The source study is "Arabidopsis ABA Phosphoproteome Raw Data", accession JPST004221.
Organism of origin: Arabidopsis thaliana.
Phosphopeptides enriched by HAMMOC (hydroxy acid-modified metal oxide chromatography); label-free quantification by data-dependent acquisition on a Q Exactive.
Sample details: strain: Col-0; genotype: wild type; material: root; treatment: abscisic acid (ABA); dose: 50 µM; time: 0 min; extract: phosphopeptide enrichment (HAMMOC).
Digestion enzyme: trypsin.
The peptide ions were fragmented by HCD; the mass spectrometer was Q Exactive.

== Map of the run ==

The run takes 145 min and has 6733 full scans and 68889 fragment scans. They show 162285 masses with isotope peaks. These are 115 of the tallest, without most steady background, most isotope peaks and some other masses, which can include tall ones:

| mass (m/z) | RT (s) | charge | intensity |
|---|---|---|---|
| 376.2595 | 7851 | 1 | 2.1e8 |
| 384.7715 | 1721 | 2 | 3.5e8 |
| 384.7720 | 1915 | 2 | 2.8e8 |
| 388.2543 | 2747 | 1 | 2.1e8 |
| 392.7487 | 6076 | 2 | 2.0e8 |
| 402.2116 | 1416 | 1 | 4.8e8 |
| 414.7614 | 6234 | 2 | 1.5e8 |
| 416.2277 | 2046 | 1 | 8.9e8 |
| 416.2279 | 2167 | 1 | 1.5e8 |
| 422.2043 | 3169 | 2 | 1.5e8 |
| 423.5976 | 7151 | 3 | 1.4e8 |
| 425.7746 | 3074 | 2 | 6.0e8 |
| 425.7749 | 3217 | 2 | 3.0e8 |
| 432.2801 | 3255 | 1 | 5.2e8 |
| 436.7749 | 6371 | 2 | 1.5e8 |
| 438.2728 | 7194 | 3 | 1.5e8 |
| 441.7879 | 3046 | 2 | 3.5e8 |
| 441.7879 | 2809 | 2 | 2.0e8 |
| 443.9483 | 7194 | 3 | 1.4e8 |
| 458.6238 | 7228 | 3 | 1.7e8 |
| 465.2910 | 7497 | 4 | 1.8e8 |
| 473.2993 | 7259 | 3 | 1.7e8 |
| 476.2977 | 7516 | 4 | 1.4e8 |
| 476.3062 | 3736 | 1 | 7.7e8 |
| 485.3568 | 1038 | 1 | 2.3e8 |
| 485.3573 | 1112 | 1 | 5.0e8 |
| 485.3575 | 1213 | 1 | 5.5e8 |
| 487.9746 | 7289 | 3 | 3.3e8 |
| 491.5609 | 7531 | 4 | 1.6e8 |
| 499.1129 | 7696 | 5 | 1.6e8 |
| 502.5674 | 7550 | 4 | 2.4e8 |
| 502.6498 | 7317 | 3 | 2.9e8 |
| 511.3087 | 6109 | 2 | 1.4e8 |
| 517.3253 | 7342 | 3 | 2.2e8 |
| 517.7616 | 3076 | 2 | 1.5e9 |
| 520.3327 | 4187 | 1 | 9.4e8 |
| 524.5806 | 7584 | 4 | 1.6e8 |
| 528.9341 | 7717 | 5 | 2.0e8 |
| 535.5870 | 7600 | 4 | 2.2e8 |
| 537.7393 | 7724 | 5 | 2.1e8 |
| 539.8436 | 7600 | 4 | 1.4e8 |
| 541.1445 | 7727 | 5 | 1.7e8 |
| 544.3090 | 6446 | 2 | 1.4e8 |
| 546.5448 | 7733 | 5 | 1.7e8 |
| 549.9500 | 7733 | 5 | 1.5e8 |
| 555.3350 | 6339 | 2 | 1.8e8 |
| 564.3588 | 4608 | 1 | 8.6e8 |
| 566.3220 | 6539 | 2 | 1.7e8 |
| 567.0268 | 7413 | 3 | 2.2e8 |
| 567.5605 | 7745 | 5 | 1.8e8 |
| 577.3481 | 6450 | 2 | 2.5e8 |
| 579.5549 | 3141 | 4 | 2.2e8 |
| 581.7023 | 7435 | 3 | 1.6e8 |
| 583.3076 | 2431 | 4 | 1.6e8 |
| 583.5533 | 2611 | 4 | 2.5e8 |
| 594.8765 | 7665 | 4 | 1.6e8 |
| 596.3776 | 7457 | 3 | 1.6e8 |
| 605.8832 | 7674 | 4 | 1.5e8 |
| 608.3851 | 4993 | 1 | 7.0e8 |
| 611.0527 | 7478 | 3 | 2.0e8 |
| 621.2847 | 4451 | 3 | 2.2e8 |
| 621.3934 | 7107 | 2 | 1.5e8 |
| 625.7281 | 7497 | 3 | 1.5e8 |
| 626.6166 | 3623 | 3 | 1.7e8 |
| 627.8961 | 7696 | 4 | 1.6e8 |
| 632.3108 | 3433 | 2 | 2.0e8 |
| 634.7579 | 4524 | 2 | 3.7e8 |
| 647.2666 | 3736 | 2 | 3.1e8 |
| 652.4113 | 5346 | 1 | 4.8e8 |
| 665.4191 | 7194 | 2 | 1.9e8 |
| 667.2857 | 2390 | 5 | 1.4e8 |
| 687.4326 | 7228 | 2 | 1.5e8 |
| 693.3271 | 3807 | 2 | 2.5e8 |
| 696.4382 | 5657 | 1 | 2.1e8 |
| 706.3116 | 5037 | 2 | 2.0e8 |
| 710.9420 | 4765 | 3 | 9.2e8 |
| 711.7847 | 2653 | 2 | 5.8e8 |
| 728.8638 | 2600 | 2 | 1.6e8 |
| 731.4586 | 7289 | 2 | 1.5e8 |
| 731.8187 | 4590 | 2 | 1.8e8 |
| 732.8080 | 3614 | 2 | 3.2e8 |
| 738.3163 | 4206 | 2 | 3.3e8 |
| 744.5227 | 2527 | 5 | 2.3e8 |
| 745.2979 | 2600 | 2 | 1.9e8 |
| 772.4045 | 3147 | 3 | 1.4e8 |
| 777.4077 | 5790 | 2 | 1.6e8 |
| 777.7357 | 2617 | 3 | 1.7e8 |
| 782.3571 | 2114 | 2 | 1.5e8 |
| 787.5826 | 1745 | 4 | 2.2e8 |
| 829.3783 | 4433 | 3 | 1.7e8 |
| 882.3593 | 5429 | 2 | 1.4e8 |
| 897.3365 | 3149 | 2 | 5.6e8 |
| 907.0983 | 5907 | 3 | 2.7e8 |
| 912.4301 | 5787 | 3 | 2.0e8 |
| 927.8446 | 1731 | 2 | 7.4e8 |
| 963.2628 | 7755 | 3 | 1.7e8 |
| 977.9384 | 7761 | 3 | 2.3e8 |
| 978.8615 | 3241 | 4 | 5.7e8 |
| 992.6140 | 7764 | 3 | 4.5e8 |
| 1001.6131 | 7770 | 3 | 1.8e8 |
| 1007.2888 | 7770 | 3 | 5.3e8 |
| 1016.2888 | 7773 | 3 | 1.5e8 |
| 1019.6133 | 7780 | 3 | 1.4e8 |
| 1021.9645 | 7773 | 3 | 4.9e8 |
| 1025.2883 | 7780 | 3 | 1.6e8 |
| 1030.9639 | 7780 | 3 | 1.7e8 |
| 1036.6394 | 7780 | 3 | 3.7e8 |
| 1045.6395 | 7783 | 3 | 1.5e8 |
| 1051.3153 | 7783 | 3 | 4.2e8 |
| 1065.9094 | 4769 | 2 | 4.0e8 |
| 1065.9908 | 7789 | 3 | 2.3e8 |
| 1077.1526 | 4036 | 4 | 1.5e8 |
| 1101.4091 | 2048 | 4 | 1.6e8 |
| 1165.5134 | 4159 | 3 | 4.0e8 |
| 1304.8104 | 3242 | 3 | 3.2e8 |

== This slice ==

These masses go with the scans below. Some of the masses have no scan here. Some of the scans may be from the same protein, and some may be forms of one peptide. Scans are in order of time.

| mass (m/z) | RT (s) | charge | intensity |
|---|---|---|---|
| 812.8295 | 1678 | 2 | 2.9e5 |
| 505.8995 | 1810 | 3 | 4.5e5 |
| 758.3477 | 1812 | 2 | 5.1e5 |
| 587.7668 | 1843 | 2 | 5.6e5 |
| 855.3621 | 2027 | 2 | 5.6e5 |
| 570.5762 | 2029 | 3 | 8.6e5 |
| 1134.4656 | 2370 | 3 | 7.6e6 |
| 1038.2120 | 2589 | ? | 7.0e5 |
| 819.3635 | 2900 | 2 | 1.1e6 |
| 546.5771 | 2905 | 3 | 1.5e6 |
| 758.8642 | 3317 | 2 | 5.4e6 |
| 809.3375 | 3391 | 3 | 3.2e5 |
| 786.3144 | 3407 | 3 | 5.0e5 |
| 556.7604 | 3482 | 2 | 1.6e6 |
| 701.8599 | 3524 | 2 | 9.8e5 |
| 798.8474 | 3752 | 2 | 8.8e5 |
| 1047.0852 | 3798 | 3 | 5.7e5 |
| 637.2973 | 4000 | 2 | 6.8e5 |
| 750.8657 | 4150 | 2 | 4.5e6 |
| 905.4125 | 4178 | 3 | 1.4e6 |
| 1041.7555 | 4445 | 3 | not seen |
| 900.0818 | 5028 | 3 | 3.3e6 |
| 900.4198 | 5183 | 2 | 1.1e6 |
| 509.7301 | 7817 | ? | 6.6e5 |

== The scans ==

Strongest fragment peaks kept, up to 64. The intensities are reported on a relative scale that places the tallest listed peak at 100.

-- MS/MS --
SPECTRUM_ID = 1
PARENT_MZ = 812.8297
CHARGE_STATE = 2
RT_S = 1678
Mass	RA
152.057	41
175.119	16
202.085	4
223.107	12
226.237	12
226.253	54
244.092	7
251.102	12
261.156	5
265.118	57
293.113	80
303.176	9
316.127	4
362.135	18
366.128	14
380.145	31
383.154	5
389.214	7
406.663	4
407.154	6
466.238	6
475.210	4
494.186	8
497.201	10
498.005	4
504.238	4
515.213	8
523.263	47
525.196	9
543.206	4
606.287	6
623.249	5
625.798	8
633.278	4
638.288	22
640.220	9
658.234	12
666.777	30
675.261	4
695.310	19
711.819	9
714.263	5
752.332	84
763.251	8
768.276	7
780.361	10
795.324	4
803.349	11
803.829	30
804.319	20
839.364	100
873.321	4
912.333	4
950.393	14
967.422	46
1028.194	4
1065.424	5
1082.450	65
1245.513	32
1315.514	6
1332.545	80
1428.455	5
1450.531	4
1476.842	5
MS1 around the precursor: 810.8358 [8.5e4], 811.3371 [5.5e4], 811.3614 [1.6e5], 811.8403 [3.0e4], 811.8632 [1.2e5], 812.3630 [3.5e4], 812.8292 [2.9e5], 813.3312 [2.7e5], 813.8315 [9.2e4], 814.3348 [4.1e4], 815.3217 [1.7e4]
Ions assigned: no ion series assigned
Putative IDs: unknown

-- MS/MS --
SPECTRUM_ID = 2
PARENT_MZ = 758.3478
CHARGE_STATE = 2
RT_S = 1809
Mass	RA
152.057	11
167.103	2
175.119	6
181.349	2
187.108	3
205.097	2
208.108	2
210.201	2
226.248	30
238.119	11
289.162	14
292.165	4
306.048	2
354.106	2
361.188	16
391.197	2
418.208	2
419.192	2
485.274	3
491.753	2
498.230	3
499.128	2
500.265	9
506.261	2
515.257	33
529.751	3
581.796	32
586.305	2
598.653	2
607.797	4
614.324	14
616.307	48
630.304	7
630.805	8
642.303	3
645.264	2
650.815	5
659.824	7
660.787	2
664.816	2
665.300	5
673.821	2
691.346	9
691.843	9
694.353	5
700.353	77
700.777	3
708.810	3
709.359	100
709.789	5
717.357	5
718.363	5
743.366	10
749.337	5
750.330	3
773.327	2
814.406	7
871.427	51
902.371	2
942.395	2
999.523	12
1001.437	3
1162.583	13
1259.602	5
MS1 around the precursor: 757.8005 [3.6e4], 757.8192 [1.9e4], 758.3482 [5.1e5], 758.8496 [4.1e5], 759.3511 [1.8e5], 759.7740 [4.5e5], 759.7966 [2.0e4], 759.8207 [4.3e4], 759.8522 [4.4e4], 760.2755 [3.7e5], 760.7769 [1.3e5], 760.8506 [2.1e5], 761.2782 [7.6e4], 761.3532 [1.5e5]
Ions assigned: 175.119 y1 +R; 289.162 y2 +N; 418.208 y3 +E; 515.257 y4 +P; 614.324 y5 +V; 743.366 y6 +E; 814.406 y7 +A; 871.427 y8 +G; 999.523 y9 +K; 500.265 y9++; 1162.583 y10 +Y; 581.796 y10++; 665.300 y11++ +S[Phospho]; 708.810 y12++ +S; 187.108 b2 +VS; 354.106 b3 +S[Phospho]; 645.264 b5 +YK; 773.327 b7 +GA; 902.371 b8 +E; 1001.437 b9 +V; 498.230 y4-NH3; 491.753 y9-NH3++; 616.307 y11-H3PO4++; 659.824 y12-H3PO4++; 419.192 b4-H3PO4; 709.359 precursor-H3PO4++; 749.337 precursor-H2O++; 292.165 internal-YK
Putative IDs:
- VSS[Phospho]YKGAEVPENR [0.99]

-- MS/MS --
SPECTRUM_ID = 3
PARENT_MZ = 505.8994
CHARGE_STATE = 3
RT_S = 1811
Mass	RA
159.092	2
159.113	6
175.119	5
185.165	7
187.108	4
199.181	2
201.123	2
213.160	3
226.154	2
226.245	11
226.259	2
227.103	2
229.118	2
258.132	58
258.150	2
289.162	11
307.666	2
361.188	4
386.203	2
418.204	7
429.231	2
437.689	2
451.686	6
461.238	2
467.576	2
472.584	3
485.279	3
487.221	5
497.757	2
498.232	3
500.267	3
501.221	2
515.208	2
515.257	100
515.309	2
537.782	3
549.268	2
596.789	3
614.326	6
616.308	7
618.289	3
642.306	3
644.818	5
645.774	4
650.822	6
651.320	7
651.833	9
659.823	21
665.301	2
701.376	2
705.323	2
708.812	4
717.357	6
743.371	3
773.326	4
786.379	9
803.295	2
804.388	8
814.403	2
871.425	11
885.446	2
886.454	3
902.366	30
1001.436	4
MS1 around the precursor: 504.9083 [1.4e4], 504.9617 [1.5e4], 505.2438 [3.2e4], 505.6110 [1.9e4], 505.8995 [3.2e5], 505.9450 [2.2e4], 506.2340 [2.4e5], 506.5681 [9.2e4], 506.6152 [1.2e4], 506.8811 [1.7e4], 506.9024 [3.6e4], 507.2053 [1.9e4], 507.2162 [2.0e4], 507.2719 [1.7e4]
Same neutral mass as scan 2, in a different charge state and at about the same time. The peaks in common include that scan's y4, y5, y6, y7, y8, y9++, y11++ and y12++.
Ions assigned: 175.119 y1 +R; 289.162 y2 +N; 418.204 y3 +E; 515.257 y4 +P; 258.132 y4++; 614.326 y5 +V; 307.666 y5++; 743.371 y6 +E; 814.403 y7 +A; 871.425 y8 +G; 500.267 y9++ +K; 665.301 y11++ +S[Phospho]Y; 708.812 y12++ +S; 187.108 b2 +VS; 773.326 b7; 902.366 b8 +E; 451.686 b8++; 1001.436 b9 +V; 501.221 b9++; 498.232 y4-NH3; 616.308 y11-H3PO4++; 659.823 y12-H3PO4++; 804.388 b8-H3PO4; 159.113 a2; 201.123 internal-EV-CO; 227.103 internal-PE; 229.118 internal-EV; 386.203 internal-KGAE
Putative IDs:
- VSS[Phospho]YKGAEVPENR [0.99]

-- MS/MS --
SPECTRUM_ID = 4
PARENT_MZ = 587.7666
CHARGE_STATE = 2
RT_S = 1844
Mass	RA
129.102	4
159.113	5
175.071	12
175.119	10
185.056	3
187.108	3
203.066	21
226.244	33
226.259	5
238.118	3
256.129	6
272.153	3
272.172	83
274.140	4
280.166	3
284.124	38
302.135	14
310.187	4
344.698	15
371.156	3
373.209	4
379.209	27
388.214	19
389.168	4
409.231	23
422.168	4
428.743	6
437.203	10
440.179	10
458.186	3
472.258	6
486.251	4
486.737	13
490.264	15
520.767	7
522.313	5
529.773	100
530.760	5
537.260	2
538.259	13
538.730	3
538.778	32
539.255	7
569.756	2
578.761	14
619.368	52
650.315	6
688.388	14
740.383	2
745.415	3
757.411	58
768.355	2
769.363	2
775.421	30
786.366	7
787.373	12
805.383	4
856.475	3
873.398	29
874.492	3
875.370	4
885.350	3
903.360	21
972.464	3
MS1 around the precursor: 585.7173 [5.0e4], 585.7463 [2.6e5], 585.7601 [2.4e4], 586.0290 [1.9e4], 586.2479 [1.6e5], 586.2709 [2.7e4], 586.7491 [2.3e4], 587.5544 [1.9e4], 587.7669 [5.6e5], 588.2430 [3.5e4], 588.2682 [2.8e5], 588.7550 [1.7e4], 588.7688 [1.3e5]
Ions assigned: 175.119 y1 +R; 272.172 y2 +P; 409.231 y3 +H; 522.313 y4 +L; 619.368 y5 +P; 310.187 y5++; 786.366 y6 +S[Phospho]; 873.398 y7 +S; 437.203 y7++; 972.464 y8 +V; 486.737 y8++; 203.066 b2 +DS; 302.135 b3 +V; 389.168 b4 +S; 903.360 b8; 688.388 y6-H3PO4; 768.355 y6-H2O; 344.698 y6-H3PO4++; 775.421 y7-H3PO4; 388.214 y7-H3PO4++; 874.492 y8-H3PO4; 185.056 b2-H2O; 284.124 b3-H2O; 371.156 b4-H2O; 458.186 b5-H3PO4; 805.383 b8-H3PO4; 885.350 b8-H2O; 175.071 a2; 274.140 a3; 875.370 a8; 538.778 precursor-H3PO4++; 578.761 precursor-H2O++; 159.113 internal-SV-CO; 187.108 internal-SV
Putative IDs:
- DSVSS[Phospho]PLHPR [0.99]

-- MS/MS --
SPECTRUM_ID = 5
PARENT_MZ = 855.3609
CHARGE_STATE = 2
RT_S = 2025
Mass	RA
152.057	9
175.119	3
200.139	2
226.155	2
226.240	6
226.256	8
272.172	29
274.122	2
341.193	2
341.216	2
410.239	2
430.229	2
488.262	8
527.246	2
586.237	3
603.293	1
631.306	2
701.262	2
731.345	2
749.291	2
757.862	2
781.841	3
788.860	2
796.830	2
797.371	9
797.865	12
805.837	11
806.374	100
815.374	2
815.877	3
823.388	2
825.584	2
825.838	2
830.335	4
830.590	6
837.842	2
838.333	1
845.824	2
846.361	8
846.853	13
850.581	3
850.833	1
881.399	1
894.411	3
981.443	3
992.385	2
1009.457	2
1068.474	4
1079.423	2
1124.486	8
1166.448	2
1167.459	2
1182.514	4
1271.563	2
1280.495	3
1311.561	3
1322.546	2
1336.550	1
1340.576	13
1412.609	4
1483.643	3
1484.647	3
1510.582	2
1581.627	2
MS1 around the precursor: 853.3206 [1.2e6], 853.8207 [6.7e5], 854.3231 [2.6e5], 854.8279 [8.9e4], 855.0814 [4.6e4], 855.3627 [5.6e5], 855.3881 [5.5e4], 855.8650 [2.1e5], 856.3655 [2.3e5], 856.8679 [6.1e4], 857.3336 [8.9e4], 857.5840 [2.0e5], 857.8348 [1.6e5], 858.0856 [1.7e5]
Ions assigned: 175.119 y1 +R; 272.172 y2 +P; 586.237 y4 +FS[Phospho]; 701.262 y5 +D; 992.385 y7 +YQ; 1079.423 y8 +S; 1166.448 y9 +S; 1280.495 y10 +N; 1510.582 y12 +TE; 1581.627 y13 +A; 200.139 b2 +KA; 430.229 b4 +TE; 631.306 b6 +NS; 881.399 b8 +SY; 1009.457 b9 +Q; 1124.486 b10 +D; 1271.563 b11 +F; 341.193 y3-H3PO4; 488.262 y4-H3PO4; 603.293 y5-H3PO4; 731.345 y6-H3PO4; 894.411 y7-H3PO4; 981.443 y8-H3PO4; 1068.474 y9-H3PO4; 1182.514 y10-H3PO4; 1311.561 y11-H3PO4; 1412.609 y12-H3PO4; 1483.643 y13-H3PO4; 527.246 b5-NH3; 1340.576 b12-H3PO4; 806.374 precursor-H3PO4++; 846.361 precursor-H2O++; 846.853 precursor-NH3++; 1167.459 y9 isotope; 1484.647 y13-H3PO4 isotope
Putative IDs:
- KATENSSYQDFS[Phospho]PR [0.99]

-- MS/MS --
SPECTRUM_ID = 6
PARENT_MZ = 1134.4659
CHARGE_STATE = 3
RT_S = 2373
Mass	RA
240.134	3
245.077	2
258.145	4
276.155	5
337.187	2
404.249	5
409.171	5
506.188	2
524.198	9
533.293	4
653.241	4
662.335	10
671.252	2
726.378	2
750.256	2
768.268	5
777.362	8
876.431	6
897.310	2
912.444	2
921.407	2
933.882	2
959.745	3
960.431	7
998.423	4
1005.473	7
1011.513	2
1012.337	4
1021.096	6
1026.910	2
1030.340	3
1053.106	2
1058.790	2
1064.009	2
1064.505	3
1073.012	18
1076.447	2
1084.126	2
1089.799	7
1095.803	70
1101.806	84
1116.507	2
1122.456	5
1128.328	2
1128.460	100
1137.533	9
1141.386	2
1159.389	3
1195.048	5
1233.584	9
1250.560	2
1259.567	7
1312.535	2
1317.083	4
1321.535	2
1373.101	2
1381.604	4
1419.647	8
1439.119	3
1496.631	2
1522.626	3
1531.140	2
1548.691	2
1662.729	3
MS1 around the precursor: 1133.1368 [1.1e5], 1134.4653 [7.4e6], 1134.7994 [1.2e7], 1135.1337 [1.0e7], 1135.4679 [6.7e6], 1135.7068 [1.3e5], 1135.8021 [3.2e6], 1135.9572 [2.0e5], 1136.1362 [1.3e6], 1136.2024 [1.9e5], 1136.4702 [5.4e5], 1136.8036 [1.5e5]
Ions assigned: no ion series assigned
Putative IDs: not identified

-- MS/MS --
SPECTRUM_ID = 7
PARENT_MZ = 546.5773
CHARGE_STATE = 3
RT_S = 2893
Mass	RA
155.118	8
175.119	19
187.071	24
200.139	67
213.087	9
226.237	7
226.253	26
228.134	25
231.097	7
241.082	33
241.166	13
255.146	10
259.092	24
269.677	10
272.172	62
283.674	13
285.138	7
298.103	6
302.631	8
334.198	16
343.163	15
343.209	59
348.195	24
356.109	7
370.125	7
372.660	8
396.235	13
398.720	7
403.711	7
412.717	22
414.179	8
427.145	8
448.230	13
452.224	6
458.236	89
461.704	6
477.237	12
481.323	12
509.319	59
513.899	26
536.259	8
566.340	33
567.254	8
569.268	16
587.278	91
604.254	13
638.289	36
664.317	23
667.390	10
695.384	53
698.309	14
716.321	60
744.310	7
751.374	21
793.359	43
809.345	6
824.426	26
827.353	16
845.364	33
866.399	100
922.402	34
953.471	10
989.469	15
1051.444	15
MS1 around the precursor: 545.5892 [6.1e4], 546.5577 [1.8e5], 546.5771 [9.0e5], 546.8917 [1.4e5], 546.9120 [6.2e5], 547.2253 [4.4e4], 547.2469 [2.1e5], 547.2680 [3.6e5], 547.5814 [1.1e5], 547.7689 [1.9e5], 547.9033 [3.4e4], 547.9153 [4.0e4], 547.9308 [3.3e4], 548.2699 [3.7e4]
Ions assigned: 175.119 y1 +R; 272.172 y2 +P; 343.209 y3 +A; 458.236 y4 +D; 587.278 y5 +E; 716.321 y6 +E; 845.364 y7 +E; 664.317 b6; 793.359 b7 +E; 922.402 b8 +E; 461.704 b8++; 1051.444 b9 +E; 255.146 y2-NH3; 569.268 y5-H2O; 285.138 y5-H2O++; 698.309 y6-H2O; 827.353 y7-H2O; 414.179 y7-H2O++; 396.235 b4-H3PO4; 509.319 b5-H3PO4; 566.340 b6-H3PO4; 283.674 b6-H3PO4++; 695.384 b7-H3PO4; 348.195 b7-H3PO4++; 824.426 b8-H3PO4; 412.717 b8-H3PO4++; 953.471 b9-H3PO4; 477.237 b9-H3PO4++; 187.071 internal-GE; 231.097 internal-EE-CO; 241.082 internal-EE-H2O; 259.092 internal-EE
Putative IDs:
- GRLS[Phospho]IGEEEEDAPR [0.99]

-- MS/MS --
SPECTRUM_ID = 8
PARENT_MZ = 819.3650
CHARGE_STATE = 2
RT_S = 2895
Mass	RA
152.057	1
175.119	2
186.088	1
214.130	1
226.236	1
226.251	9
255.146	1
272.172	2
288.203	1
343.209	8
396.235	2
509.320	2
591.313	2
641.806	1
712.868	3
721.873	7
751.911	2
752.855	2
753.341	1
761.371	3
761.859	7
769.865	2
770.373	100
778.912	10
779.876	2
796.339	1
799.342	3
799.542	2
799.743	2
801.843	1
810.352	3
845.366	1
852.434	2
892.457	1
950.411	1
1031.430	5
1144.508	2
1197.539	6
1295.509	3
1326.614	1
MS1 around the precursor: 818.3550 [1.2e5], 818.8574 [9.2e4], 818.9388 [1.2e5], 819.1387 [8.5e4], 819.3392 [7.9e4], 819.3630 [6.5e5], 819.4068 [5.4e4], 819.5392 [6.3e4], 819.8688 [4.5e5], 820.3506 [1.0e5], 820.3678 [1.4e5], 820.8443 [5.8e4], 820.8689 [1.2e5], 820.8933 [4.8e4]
Same neutral mass as scan 7, at another charge and at about the same time. Shared peaks include that scan's y1, y2, y3 and y7.
Ions assigned: 175.119 y1 +R; 272.172 y2 +P; 343.209 y3 +A; 845.366 y7; 1031.430 y9 +GE; 1144.508 y10 +I; 214.130 b2 +GR; 1295.509 b11; 255.146 y2-NH3; 1326.614 y12-H3PO4; 396.235 b4-H3PO4; 509.320 b5-H3PO4; 1197.539 b11-H3PO4; 770.373 precursor-H3PO4++; 810.352 precursor-H2O++
Putative IDs:
- GRLS[Phospho]IGEEEEDAPR [0.99]

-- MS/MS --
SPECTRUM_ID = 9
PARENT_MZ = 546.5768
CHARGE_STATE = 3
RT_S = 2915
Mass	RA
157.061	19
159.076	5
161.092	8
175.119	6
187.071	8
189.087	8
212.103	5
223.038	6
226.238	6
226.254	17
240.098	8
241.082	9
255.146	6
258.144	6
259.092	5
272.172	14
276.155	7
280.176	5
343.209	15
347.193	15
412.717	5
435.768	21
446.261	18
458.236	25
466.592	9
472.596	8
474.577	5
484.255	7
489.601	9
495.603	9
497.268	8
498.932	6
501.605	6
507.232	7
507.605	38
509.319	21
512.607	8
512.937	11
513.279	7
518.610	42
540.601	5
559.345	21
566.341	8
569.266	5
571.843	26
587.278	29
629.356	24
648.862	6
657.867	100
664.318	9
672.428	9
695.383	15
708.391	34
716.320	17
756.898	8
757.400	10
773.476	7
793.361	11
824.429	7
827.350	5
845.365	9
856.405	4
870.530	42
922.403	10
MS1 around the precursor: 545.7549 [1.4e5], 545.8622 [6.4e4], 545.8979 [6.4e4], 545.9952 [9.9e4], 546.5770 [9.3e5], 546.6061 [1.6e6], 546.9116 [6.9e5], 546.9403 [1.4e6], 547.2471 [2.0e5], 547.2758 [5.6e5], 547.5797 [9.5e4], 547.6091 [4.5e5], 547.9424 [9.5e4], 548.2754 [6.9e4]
The same precursor as scan 7 and at about the same time. Recurring here: that scan's b8, y1, y2, y3, y4, y5, y6 and y7.
Ions assigned: 175.119 y1 +R; 272.172 y2 +P; 343.209 y3 +A; 458.236 y4 +D; 587.278 y5 +E; 716.320 y6 +E; 845.365 y7 +E; 664.318 b6; 793.361 b7 +E; 922.403 b8 +E; 255.146 y2-NH3; 569.266 y5-H2O; 827.350 y7-H2O; 509.319 b5-H3PO4; 566.341 b6-H3PO4; 695.383 b7-H3PO4; 824.429 b8-H3PO4; 412.717 b8-H3PO4++
Putative IDs:
- GRLS[Phospho]IGEEEEDAPR [0.99]

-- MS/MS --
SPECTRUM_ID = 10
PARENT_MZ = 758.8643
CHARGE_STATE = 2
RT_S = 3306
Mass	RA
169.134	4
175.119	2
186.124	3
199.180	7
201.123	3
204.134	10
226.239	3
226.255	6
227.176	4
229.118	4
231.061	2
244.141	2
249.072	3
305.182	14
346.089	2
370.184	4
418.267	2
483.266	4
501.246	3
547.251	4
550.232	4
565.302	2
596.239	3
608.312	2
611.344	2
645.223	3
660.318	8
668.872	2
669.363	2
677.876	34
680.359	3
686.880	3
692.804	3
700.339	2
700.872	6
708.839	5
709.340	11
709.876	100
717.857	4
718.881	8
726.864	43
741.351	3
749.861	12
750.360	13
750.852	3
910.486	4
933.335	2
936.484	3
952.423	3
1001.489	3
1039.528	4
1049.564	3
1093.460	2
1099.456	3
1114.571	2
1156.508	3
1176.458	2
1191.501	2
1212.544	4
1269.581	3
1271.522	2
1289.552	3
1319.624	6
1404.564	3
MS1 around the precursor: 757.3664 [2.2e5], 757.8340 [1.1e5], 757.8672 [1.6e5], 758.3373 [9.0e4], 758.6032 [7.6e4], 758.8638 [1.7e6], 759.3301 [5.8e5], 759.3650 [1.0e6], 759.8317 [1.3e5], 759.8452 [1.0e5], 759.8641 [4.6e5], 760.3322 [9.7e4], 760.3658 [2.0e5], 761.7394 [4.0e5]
Ions assigned: 204.134 y2 +GK; 305.182 y3 +T; 418.267 y4 +I; 565.302 y5 +M[Oxidation]; 936.484 y9; 1049.564 y10 +L; 244.141 b2 +SR; 952.423 b9; 1099.456 b10 +M[Oxidation]; 550.232 b10++; 1212.544 b11 +I; 186.124 y2-H2O; 370.184 b4-H3PO4; 483.266 b5-H3PO4; 1001.489 b10-H3PO4; 501.246 b10-H3PO4++; 1114.571 b11-H3PO4; 608.312 b12-H3PO4++; 709.876 precursor-H3PO4++; 726.864 precursor-CH4SO++; 749.861 precursor-H2O++; 201.123 internal-SL; 750.360 precursor-H2O++ isotope
Putative IDs:
- SRGS[Phospho]LGSLNM[Oxidation]ITGK [0.90]
- S[Phospho]RGSLGSLNM[Oxidation]ITGK [0.10]
The fragments leave the site open.

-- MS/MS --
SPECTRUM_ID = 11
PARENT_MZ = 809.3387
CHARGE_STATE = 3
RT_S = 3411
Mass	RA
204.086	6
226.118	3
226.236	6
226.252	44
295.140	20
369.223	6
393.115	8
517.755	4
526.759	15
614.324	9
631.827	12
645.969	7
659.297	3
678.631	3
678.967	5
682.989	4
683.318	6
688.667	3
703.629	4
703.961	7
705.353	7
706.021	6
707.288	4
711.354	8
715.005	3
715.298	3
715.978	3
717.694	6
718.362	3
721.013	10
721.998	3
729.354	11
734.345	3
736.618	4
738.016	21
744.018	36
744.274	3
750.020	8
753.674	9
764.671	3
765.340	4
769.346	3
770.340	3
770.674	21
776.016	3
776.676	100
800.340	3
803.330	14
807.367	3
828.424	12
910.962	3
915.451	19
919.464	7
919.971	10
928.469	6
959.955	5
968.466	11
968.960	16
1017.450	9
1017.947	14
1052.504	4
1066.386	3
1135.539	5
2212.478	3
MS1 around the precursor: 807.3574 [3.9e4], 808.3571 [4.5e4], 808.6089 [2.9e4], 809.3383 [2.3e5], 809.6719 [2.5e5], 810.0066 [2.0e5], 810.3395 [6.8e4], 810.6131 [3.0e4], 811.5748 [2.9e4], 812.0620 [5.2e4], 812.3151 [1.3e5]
Ions assigned: 369.223 y3 +PPR; 614.324 y6 +SSA; 729.354 y7 +D; 828.424 y8 +V; 915.451 y9 +S; 1052.504 y10 +H; 526.759 y10++; 631.827 y12++ +PL; 807.367 y15++ +PSS[Phospho]; 1017.450 y18++ +PS[Phospho]R; 678.631 y18+++; 393.115 b3 +S[Phospho]PQ; 517.755 y10-H2O++; 295.140 b3-H3PO4; 715.298 b6-H3PO4; 707.288 b12-H3PO4++; 800.340 b14-H3PO4++; 776.676 precursor-H3PO4+++; 803.330 precursor-H2O+++; 226.118 internal-PQ; 678.967 y18+++ isotope; 1017.947 y18++ isotope
Putative IDs:
- S[Phospho]PQPS[Phospho]RPSS[Phospho]PLHSVDSSAPPR [0.70]
- S[Phospho]PQPS[Phospho]RPS[Phospho]SPLHSVDSSAPPR [0.15]
The fragments leave the site open.

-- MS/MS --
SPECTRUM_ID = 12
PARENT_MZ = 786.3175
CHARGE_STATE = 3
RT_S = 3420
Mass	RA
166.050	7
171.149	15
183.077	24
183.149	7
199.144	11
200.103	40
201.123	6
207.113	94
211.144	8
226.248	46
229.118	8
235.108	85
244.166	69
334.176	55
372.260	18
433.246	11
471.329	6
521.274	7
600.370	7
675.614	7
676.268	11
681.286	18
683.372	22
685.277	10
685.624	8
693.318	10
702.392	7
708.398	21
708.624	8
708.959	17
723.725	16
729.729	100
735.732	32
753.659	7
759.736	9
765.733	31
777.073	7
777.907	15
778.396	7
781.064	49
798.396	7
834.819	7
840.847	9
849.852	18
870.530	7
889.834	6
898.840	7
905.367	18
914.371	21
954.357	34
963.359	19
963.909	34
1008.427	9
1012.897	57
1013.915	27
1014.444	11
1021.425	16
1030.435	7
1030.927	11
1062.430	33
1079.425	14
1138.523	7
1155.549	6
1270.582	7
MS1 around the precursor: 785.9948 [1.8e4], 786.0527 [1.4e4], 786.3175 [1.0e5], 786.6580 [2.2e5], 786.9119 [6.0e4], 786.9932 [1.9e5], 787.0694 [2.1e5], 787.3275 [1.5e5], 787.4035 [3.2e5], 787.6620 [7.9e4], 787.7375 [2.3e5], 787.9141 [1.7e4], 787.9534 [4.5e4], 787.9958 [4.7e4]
Ions assigned: 244.166 y2 +PK; 683.372 y6; 798.396 y7 +D; 1079.425 y18++; 200.103 b2 +AQ; 1030.435 y18-H3PO4++; 183.077 b2-NH3; 753.659 precursor-H3PO4+++
Putative IDs:
- AQPLSEDNTS[Phospho]M[Oxidation]EC[Carbamidomethyl]DPINDPK [0.35]
- AQPLS[Phospho]EDNTSM[Oxidation]EC[Carbamidomethyl]DPINDPK [0.15]
- AQPLSEDNT[Phospho]SM[Oxidation]EC[Carbamidomethyl]DPINDPK [0.10]
The fragments leave the site open.

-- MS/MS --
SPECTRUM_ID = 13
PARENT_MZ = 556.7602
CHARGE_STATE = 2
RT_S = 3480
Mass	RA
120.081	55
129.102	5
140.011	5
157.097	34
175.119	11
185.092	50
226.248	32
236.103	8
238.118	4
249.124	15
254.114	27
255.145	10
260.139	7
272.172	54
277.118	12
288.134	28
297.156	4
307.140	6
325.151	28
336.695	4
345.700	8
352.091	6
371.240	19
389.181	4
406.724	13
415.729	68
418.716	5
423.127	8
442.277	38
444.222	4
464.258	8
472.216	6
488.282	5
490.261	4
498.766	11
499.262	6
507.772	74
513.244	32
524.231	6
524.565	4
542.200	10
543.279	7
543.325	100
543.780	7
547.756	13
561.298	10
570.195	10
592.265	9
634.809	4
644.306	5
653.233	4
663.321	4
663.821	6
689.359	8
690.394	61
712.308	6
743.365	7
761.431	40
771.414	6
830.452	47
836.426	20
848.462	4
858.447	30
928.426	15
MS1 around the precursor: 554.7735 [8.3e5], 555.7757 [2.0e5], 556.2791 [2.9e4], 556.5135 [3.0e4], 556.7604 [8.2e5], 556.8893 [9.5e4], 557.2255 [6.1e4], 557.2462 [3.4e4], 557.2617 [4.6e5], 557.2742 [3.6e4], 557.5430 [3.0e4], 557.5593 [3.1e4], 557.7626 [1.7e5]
Ions assigned: 175.119 y1 +R; 272.172 y2 +P; 371.240 y3 +V; 442.277 y4 +A; 543.325 y5 +T; 690.394 y6 +F; 345.700 y6++; 761.431 y7 +A; 928.426 y8 +S[Phospho]; 513.244 y9++ +P; 185.092 b2 +SP; 352.091 b3 +S[Phospho]; 423.127 b4 +A; 570.195 b5 +F; 255.145 y2-NH3; 336.695 y6-H2O++; 830.452 y8-H3PO4; 415.729 y8-H3PO4++; 464.258 y9-H3PO4++; 254.114 b3-H3PO4; 325.151 b4-H3PO4; 472.216 b5-H3PO4; 653.233 b6-H2O; 644.306 b7-H3PO4; 743.365 b8-H3PO4; 157.097 a2; 542.200 a5; 507.772 precursor-H3PO4++; 547.756 precursor-H2O++; 249.124 internal-FT; 120.081 imm F
Putative IDs:
- SPS[Phospho]AFTAVPR [0.99]

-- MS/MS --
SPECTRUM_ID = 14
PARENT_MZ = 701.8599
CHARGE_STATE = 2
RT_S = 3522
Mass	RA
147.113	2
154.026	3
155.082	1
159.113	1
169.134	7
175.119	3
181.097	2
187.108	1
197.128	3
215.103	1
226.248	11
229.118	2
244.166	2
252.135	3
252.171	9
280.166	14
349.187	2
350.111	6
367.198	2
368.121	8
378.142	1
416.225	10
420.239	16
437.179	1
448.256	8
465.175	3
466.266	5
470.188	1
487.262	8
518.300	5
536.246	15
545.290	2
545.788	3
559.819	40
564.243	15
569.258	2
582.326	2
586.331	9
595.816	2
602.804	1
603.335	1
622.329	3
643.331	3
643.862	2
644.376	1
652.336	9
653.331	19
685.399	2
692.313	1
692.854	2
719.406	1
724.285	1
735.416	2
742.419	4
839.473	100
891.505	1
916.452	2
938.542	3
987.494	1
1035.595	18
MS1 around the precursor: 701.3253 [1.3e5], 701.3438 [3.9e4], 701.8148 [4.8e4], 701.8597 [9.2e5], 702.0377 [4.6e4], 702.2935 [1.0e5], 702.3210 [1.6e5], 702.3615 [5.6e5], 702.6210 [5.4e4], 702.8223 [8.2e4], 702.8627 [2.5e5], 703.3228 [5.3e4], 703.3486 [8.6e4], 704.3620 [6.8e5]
Ions assigned: 175.119 y1 +R; 416.225 y4 +PGS; 487.262 y5 +A; 586.331 y6 +V; 685.399 y7 +V; 742.419 y8 +G; 839.473 y9 +P; 420.239 y9++; 938.542 y10 +V; 1035.595 y11 +P; 518.300 y11++; 187.108 b2 +VS; 368.121 b3 +T[Phospho]; 465.175 b4 +P; 564.243 b5 +V; 916.452 b9; 987.494 b10 +A; 559.819 y12-H3PO4++; 603.335 y13-H3PO4++; 350.111 b3-H2O; 367.198 b4-H3PO4; 466.266 b5-H3PO4; 719.406 b8-H3PO4; 159.113 a2; 437.179 a4; 536.246 a5; 692.854 precursor-H2O++; 155.082 internal-PG; 169.134 internal-PV-CO; 197.128 internal-PV; 378.142 internal-T[Phospho]PV
Putative IDs:
- VST[Phospho]PVPGVVAPGSR [0.99]

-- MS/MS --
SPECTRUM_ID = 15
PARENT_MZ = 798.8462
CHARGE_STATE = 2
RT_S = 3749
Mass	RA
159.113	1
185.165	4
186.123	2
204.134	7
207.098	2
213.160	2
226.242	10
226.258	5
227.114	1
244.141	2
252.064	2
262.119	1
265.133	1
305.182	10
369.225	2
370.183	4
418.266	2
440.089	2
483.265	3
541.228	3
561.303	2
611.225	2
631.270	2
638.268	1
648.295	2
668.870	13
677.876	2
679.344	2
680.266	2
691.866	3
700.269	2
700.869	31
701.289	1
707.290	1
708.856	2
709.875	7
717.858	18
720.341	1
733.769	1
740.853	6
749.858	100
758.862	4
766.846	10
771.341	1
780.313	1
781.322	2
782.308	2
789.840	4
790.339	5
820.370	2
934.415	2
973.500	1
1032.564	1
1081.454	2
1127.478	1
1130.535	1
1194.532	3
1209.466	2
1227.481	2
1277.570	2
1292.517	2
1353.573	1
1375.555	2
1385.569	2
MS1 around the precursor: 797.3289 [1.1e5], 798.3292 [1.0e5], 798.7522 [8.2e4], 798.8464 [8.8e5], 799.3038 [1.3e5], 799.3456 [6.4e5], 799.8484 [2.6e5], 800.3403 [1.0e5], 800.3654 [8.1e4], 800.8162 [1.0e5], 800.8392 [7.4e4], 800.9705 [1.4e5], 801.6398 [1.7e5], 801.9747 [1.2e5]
Relative to scan 10, this peptide measures about 79.96 Da heavier. The peaks in common include that scan's b2, y2, y3 and y4. Moved by the same mass: that scan's b11 to 1292.517.
Ions assigned: 204.134 y2 +GK; 305.182 y3 +T; 418.266 y4 +I; 679.344 y6 +NM[Oxidation]; 244.141 b2 +SR; 638.268 b6; 1292.517 b11; 186.123 y2-H2O; 227.114 b2-NH3; 370.183 b4-H3PO4; 483.265 b5-H3PO4; 707.290 b7-H3PO4; 820.370 b8-H3PO4; 934.415 b9-H3PO4; 1081.454 b10-H3PO4; 541.228 b10-H3PO4++; 1194.532 b11-H3PO4; 1375.555 b12-H2O; 648.295 b12-H3PO4++; 749.858 precursor-H3PO4++; 766.846 precursor-CH4SO++; 789.840 precursor-H2O++; 790.339 precursor-NH3++
Putative IDs:
- SRGS[Phospho]LGS[Phospho]LNM[Oxidation]ITGK [0.98]

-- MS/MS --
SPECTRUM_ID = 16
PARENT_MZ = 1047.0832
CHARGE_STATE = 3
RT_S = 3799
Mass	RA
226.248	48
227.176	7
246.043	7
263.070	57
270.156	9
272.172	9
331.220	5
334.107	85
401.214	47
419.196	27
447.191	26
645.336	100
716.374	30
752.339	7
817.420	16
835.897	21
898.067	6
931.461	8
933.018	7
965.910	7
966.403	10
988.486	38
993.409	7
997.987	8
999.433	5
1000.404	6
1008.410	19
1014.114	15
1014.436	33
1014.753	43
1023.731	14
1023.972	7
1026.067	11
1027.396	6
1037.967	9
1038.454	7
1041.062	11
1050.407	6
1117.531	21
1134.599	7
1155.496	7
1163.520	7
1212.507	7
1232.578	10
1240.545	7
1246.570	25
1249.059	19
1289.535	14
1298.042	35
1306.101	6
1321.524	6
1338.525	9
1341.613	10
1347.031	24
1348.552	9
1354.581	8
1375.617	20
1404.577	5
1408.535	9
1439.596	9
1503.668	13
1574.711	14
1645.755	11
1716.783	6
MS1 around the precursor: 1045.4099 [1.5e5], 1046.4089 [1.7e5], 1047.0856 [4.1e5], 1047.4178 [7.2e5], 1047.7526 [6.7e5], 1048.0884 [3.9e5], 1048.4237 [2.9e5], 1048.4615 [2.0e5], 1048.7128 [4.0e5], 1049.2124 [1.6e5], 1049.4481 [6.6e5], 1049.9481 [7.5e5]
Ions assigned: 401.214 y3 +PER; 645.336 y5 +PF; 716.374 y6 +A; 817.420 y7 +T; 931.461 y8 +N; 988.486 y9 +G; 1117.531 y10 +E; 1246.570 y11 +E; 1375.617 y12 +E; 1503.668 y13 +Q; 752.339 y13++; 1574.711 y14 +A; 1645.755 y15 +A; 1716.783 y16 +A; 1347.031 y25++; 263.070 b2 +DM[Oxidation]; 334.107 b3 +A; 447.191 b4 +I; 1212.507 y23-H3PO4++; 1298.042 y25-H3PO4++; 1338.525 y25-NH3++; 1354.581 y26-H3PO4++; 1027.396 b20-H3PO4++; 419.196 a4
Putative IDs:
- DM[Oxidation]AIGNDS[Phospho]GGS[Phospho]NKAAAQEEEGNTAPFPER [0.99]

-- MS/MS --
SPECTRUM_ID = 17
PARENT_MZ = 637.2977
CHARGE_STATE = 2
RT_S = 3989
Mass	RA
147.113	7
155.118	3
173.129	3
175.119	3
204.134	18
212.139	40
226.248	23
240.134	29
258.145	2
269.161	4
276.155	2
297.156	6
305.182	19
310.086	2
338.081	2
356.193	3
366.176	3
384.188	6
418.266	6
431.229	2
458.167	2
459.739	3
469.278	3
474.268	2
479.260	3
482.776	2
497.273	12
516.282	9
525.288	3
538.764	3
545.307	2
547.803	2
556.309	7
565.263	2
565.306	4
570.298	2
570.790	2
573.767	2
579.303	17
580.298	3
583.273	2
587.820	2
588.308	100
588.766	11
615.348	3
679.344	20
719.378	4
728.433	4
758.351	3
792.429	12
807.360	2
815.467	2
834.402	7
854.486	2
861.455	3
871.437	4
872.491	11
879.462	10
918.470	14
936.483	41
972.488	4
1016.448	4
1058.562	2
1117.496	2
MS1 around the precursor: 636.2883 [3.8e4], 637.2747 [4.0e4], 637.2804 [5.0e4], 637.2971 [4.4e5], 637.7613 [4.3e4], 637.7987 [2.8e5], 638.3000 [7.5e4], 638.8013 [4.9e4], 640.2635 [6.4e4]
Relative to scan 10, the neutral mass is about 243.13 Da lighter. The peaks in common include that scan's y2, y3, y4 and y5.
Ions assigned: 147.113 y1 +K; 204.134 y2 +G; 305.182 y3 +T; 418.266 y4 +I; 565.306 y5 +M[Oxidation]; 679.344 y6 +N; 792.429 y7 +L; 1016.448 y9 +GS[Phospho]; 258.145 b3 +GSL; 615.348 y6-CH4SO; 728.433 y7-CH4SO; 861.455 y8-H3PO4; 431.229 y8-H3PO4++; 918.470 y9-H3PO4; 459.739 y9-H3PO4++; 516.282 y10-H3PO4++; 240.134 b3-H2O; 297.156 b4-H2O; 384.188 b5-H3PO4; 497.273 b6-H3PO4; 758.351 b8-H3PO4; 871.437 b9-H3PO4; 972.488 b10-H3PO4; 588.308 precursor-H3PO4++
Putative IDs:
- GSLGS[Phospho]LNM[Oxidation]ITGK [0.95]

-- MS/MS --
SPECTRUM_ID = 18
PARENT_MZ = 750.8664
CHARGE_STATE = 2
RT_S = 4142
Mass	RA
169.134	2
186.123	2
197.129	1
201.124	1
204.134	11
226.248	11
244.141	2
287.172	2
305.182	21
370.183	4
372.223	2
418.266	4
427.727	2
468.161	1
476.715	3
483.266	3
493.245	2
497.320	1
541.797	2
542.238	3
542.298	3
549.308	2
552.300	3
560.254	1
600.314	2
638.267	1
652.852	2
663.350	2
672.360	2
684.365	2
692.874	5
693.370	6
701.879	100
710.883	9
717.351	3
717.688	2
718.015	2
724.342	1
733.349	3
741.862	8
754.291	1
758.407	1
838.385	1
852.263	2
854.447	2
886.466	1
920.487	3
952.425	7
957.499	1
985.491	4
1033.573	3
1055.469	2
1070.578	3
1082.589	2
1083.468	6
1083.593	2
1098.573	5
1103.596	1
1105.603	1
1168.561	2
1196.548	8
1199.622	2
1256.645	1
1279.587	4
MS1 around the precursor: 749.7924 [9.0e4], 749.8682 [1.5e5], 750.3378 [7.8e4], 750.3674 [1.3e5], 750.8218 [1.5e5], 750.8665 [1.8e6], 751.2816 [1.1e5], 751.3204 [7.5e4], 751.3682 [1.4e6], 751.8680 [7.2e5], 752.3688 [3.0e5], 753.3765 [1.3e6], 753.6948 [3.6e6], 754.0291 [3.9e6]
Relative to scan 10, the neutral mass is about 16.00 Da lighter. Shared peaks include that scan's b2, b9, y2, y3 and y4. Shifted by that mass, divided by the ion's charge: that scan's b10 to 1083.468, b10++ to 542.238, b11 to 1196.548, y5 to 549.308, y9 to 920.487.
Ions assigned: 204.134 y2 +GK; 305.182 y3 +T; 418.266 y4 +I; 549.308 y5 +M; 663.350 y6 +N; 920.487 y9 +GSL; 1033.573 y10 +L; 244.141 b2 +SR; 468.161 b4 +GS[Phospho]; 638.267 b6 +LG; 838.385 b8 +SL; 952.425 b9 +N; 476.715 b9++; 1083.468 b10 +M; 542.238 b10++; 1196.548 b11 +I; 186.123 y2-H2O; 287.172 y3-H2O; 370.183 b4-H3PO4; 483.266 b5-H3PO4; 854.447 b9-H3PO4; 427.727 b9-H3PO4++; 985.491 b10-H3PO4; 493.245 b10-H3PO4++; 1098.573 b11-H3PO4; 1199.622 b12-H3PO4; 1279.587 b12-H2O; 600.314 b12-H3PO4++; 1256.645 b13-H3PO4; 1055.469 a10; 1168.561 a11; 701.879 precursor-H3PO4++; 741.862 precursor-H2O++; 201.124 internal-SL
Putative IDs:
- SRGS[Phospho]LGSLNMITGK [0.95]
- S[Phospho]RGSLGSLNMITGK [0.05]
The fragments leave the site open.

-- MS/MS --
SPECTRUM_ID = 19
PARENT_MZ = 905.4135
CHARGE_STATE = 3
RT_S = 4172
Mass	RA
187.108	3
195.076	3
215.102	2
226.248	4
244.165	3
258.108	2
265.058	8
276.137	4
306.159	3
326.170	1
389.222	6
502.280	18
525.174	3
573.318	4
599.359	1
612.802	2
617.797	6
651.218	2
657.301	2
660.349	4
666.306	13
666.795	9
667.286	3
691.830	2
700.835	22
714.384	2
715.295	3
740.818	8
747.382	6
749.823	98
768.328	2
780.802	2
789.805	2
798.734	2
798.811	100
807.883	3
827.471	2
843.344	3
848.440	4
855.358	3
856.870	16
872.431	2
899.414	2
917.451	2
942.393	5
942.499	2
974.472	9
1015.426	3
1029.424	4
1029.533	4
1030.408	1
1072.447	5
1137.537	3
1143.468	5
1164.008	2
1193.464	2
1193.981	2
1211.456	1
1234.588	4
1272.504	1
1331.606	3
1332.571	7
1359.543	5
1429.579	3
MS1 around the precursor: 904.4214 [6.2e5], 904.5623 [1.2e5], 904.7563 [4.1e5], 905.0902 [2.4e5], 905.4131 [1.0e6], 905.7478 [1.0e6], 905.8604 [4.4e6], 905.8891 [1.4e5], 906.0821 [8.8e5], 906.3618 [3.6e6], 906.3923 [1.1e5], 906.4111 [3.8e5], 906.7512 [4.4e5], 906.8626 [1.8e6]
Ions assigned: 244.165 y2 +PK; 768.328 y6; 855.358 y7 +S; 942.393 y8 +S; 1029.424 y9 +S; 1143.468 y10 +N; 1272.504 y11 +E; 1359.543 y12 +S; 276.137 b2 +M[Oxidation]K; 389.222 b3 +L; 599.359 b5 +PL; 714.384 b6 +D; 827.471 b7 +I; 942.499 b8 +D; 1029.533 b9 +S; 899.414 precursor-H2O+++
Putative IDs:
- M[Oxidation]KLPLDIDSPTQSENSSSSQQT[Phospho]PK [0.70]
- M[Oxidation]KLPLDIDSPTQSENSSSS[Phospho]QQTPK [0.15]
The fragments leave the site open.

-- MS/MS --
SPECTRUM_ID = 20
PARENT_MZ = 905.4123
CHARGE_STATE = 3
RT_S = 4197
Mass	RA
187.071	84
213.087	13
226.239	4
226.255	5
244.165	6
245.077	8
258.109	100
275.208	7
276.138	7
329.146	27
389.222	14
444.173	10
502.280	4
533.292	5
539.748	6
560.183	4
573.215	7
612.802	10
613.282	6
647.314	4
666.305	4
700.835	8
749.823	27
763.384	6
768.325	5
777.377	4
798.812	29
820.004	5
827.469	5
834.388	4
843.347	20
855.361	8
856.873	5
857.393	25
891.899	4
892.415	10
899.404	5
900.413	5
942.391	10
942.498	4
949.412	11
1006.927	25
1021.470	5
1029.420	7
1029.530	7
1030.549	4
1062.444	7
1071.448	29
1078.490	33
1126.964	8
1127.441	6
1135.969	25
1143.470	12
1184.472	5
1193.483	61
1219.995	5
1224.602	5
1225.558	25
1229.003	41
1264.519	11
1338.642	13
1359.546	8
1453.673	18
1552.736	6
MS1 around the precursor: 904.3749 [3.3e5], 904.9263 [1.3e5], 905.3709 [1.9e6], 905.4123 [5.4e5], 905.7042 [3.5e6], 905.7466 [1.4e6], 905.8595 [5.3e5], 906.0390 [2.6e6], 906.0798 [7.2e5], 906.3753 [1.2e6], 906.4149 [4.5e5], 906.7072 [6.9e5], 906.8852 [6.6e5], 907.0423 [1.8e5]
Ions assigned: 244.165 y2 +PK; 768.325 y6; 855.361 y7 +S; 942.391 y8 +S; 1029.420 y9 +S; 1143.470 y10 +N; 1359.546 y12 +SE; 843.347 y15++ +PTQ; 276.138 b2 +M[Oxidation]K; 389.222 b3 +L; 827.469 b7; 942.498 b8 +D; 1029.530 b9 +S; 777.377 b14-H2O++; 899.404 precursor-H2O+++
Putative IDs:
- M[Oxidation]KLPLDIDSPTQSENSSSSQQT[Phospho]PK [0.85]
- M[Oxidation]KLPLDIDSPTQSENSSSS[Phospho]QQTPK [0.10]
The fragments leave the site open.
Looks chimeric with: DAAADEEDDDDVDLFGEETEEEKK/3 at m/z 905.37, with 187.071 b2; 258.109 b3; 275.208 y2; 329.146 b4; 444.173 b5; 533.292 y4; 573.215 b6; 763.384 y6; 1021.470 y8; 1078.490 y9; 1225.558 y10; 1338.642 y11; 1453.673 y12; 1552.736 y13

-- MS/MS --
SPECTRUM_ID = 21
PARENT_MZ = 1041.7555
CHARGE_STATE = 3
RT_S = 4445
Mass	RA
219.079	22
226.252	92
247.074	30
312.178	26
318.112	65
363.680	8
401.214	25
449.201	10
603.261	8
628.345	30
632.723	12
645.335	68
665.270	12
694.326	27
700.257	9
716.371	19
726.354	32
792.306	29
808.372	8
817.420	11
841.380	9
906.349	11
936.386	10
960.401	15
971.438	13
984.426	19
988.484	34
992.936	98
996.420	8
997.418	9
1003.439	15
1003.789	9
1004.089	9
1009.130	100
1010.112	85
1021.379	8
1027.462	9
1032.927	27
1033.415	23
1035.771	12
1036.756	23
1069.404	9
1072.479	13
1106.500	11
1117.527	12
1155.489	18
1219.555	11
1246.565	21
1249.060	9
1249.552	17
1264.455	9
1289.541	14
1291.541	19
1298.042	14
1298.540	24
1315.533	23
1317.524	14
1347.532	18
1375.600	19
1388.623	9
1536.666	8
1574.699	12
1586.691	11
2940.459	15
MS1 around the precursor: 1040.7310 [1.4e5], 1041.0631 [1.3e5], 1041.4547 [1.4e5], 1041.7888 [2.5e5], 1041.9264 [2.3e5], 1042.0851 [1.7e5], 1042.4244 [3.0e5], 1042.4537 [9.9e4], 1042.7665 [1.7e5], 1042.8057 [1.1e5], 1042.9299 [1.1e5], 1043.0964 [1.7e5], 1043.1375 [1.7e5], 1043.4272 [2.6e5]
Compared with scan 16, the neutral mass is about 15.98 Da lighter. Recurring here: that scan's y5, y6, y7, y9, y10, y11, y12 and y14.
Ions assigned: 401.214 y3 +PER; 645.335 y5 +PF; 716.371 y6 +A; 817.420 y7 +T; 988.484 y9 +GN; 1117.527 y10 +E; 1246.565 y11 +E; 1375.600 y12 +E; 1574.699 y14 +AQ; 247.074 b2 +DM; 318.112 b3 +A; 1298.042 y25-H3PO4++; 700.257 b7-NH3; 219.079 a2; 1298.540 y25-H3PO4++ isotope
Putative IDs:
- DMAIGNDS[Phospho]GGS[Phospho]NKAAAQEEEGNTAPFPER [0.90]

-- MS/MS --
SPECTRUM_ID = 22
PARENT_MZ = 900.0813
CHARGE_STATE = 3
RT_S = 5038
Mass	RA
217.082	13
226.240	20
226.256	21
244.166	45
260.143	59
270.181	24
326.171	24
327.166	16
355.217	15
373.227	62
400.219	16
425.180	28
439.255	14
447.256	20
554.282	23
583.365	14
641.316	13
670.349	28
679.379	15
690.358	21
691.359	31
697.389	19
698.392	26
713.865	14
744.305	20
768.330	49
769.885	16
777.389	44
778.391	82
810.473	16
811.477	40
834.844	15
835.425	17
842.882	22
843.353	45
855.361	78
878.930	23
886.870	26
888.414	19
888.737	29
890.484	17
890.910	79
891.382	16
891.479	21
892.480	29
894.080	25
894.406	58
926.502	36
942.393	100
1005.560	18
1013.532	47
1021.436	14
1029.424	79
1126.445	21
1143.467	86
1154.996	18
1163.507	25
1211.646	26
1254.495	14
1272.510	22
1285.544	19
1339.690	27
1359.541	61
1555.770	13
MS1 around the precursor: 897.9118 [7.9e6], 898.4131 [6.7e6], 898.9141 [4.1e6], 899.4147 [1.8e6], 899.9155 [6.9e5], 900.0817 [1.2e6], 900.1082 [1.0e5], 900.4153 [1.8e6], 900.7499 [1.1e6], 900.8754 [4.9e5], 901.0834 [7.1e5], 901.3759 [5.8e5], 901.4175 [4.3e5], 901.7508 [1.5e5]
Against scan 20, this peptide measures about 15.99 Da lighter. Shared peaks include scan 20's y2, y6, y7, y8, y9, y10, y12 and y15++. Moved by the same mass: that scan's b2 to 260.143, b3 to 373.227, b7 to 811.477, b8 to 926.502, b9 to 1013.532.
Ions assigned: 244.166 y2 +PK; 425.180 y3 +T[Phospho]; 768.330 y6 +SQQ; 855.361 y7 +S; 942.393 y8 +S; 1029.424 y9 +S; 1143.467 y10 +N; 1272.510 y11 +E; 1359.541 y12 +S; 744.305 y13++ +Q; 843.353 y15++ +PT; 886.870 y16++ +S; 1163.507 y21++; 260.143 b2 +MK; 373.227 b3 +L; 583.365 b5 +PL; 698.392 b6 +D; 811.477 b7 +I; 926.502 b8 +D; 1013.532 b9 +S; 1339.690 b12 +PTQ; 670.349 b12++; 713.865 b13++ +S; 1555.770 b14 +E; 778.391 b14++; 878.930 b16++ +NS; 1126.445 y10-NH3; 1254.495 y11-H2O; 834.844 y15-NH3++; 1154.996 y21-NH3++; 355.217 b3-H2O; 894.080 precursor-H2O+++; 894.406 precursor-NH3+++; 217.082 internal-SE; 326.171 internal-PLD; 327.166 internal-PTQ; 439.255 internal-LPLD; 554.282 internal-PLDID; 641.316 internal-PLDIDS
Putative IDs:
- MKLPLDIDSPTQSENSSSSQQT[Phospho]PK [0.99]

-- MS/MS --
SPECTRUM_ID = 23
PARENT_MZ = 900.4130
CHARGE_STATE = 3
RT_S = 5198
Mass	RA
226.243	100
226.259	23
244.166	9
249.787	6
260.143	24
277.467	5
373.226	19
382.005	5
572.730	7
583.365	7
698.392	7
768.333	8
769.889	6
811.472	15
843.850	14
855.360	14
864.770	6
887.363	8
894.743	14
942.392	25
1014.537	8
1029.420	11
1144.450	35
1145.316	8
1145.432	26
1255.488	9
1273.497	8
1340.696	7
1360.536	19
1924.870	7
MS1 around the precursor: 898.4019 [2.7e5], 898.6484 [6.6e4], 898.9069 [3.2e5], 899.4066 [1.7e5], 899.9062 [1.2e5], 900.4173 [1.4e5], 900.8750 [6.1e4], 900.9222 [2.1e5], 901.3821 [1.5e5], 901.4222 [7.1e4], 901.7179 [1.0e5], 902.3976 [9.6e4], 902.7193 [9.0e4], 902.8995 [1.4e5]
Relative to scan 22, this peptide measures about 1.00 Da heavier. Shared peaks include that scan's b5, b6, b7, y2, y6, y7, y8 and y9. Moved by the same mass, divided by the ion's charge: scan 22's y10 to 1144.450, y11 to 1273.497, y12 to 1360.536, y15++ to 843.850, y16++ to 887.363.
Ions assigned: 244.166 y2 +PK; 768.333 y6; 855.360 y7 +S; 942.392 y8 +S; 1029.420 y9 +S; 1144.450 y10 +N[Deamidated]; 572.730 y10++; 1273.497 y11 +E; 1360.536 y12 +S; 843.850 y15++ +PTQ; 887.363 y16++ +S; 260.143 b2 +MK; 373.226 b3 +L; 583.365 b5 +PL; 698.392 b6 +D; 811.472 b7 +I; 1255.488 y11-H2O; 894.743 precursor-NH3+++
Putative IDs:
- MKLPLDIDSPTQSEN[Deamidated]SSSS[Phospho]QQTPK [0.80]

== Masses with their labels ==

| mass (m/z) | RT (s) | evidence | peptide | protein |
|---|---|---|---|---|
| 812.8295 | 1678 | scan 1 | unknown | - |
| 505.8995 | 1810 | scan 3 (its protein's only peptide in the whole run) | VSS[Phospho]YKGAEVPENR | At5g65490 (rests on one peptide) |
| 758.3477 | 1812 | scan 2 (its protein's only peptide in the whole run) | VSS[Phospho]YKGAEVPENR | At5g65490 (rests on one peptide) |
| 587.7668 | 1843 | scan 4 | DSVSS[Phospho]PLHPR | MAPKKK5 |
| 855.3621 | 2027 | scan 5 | KATENSSYQDFS[Phospho]PR | MAPKKK5 |
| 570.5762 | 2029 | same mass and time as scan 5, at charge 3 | KATENSSYQDFS[Phospho]PR | MAPKKK5 |
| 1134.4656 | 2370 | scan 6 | unknown | - |
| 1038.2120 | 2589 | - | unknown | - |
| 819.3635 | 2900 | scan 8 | GRLS[Phospho]IGEEEEDAPR | non-specific serine/threonine protein kinase (A0A7G2EPX0) |
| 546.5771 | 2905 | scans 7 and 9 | GRLS[Phospho]IGEEEEDAPR | non-specific serine/threonine protein kinase (A0A7G2EPX0) |
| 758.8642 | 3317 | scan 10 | SRGS[Phospho]LGSLNM[Oxidation]ITGK (site uncertain) | BZIP16 |
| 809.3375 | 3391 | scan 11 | S[Phospho]PQPS[Phospho]RPSS[Phospho]PLHSVDSSAPPR (site uncertain) | MAPKKK5 |
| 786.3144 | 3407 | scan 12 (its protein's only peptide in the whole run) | AQPLSEDNTS[Phospho]M[Oxidation]EC[Carbamidomethyl]DPINDPK (only a guess) | RRP5, if the peptide is right (rests on one peptide) |
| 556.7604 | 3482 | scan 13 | SPS[Phospho]AFTAVPR | MAPKKK5 |
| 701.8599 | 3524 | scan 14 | VST[Phospho]PVPGVVAPGSR | BZIP16 |
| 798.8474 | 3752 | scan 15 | SRGS[Phospho]LGS[Phospho]LNM[Oxidation]ITGK | BZIP16 |
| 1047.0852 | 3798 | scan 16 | DM[Oxidation]AIGNDS[Phospho]GGS[Phospho]NKAAAQEEEGNTAPFPER | non-specific serine/threonine protein kinase (A0A7G2EPX0) |
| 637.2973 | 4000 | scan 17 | GSLGS[Phospho]LNM[Oxidation]ITGK | BZIP16 |
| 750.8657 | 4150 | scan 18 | SRGS[Phospho]LGSLNMITGK (site uncertain) | BZIP16 |
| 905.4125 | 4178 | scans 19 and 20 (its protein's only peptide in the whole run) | M[Oxidation]KLPLDIDSPTQSENSSSSQQT[Phospho]PK (site uncertain) | F17J6.9 (rests on one peptide) |
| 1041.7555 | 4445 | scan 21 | DMAIGNDS[Phospho]GGS[Phospho]NKAAAQEEEGNTAPFPER | non-specific serine/threonine protein kinase (A0A7G2EPX0) |
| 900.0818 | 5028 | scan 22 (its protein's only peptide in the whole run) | MKLPLDIDSPTQSENSSSSQQT[Phospho]PK | F17J6.9 (rests on one peptide) |
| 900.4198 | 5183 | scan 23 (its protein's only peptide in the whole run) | MKLPLDIDSPTQSEN[Deamidated]SSSS[Phospho]QQTPK (uncertain) | F17J6.9, if the peptide is right (rests on one peptide) |
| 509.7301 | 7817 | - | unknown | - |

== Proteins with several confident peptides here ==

- Scans 4, 5, 11 and 13: 4 peptides of Mitogen-activated protein kinase kinase kinase 5 (MAPKKK5, Q9C5H5). These scans cover residues 88-97, 159-172 and 264-294 of its 716 residues.
- Scans 7, 8, 9, 16 and 21: 2 peptides of non-specific serine/threonine protein kinase (AT9943_LOCUS10940, A0A7G2EPX0). These scans cover residues 272-300 and 614-627 of its 875 residues.
- Scans 10, 14, 15, 17 and 18: 3 peptides of bZIP transcription factor 16 (BZIP16, Q501B2). These scans cover residues 149-162 and 278-291 of its 409 residues.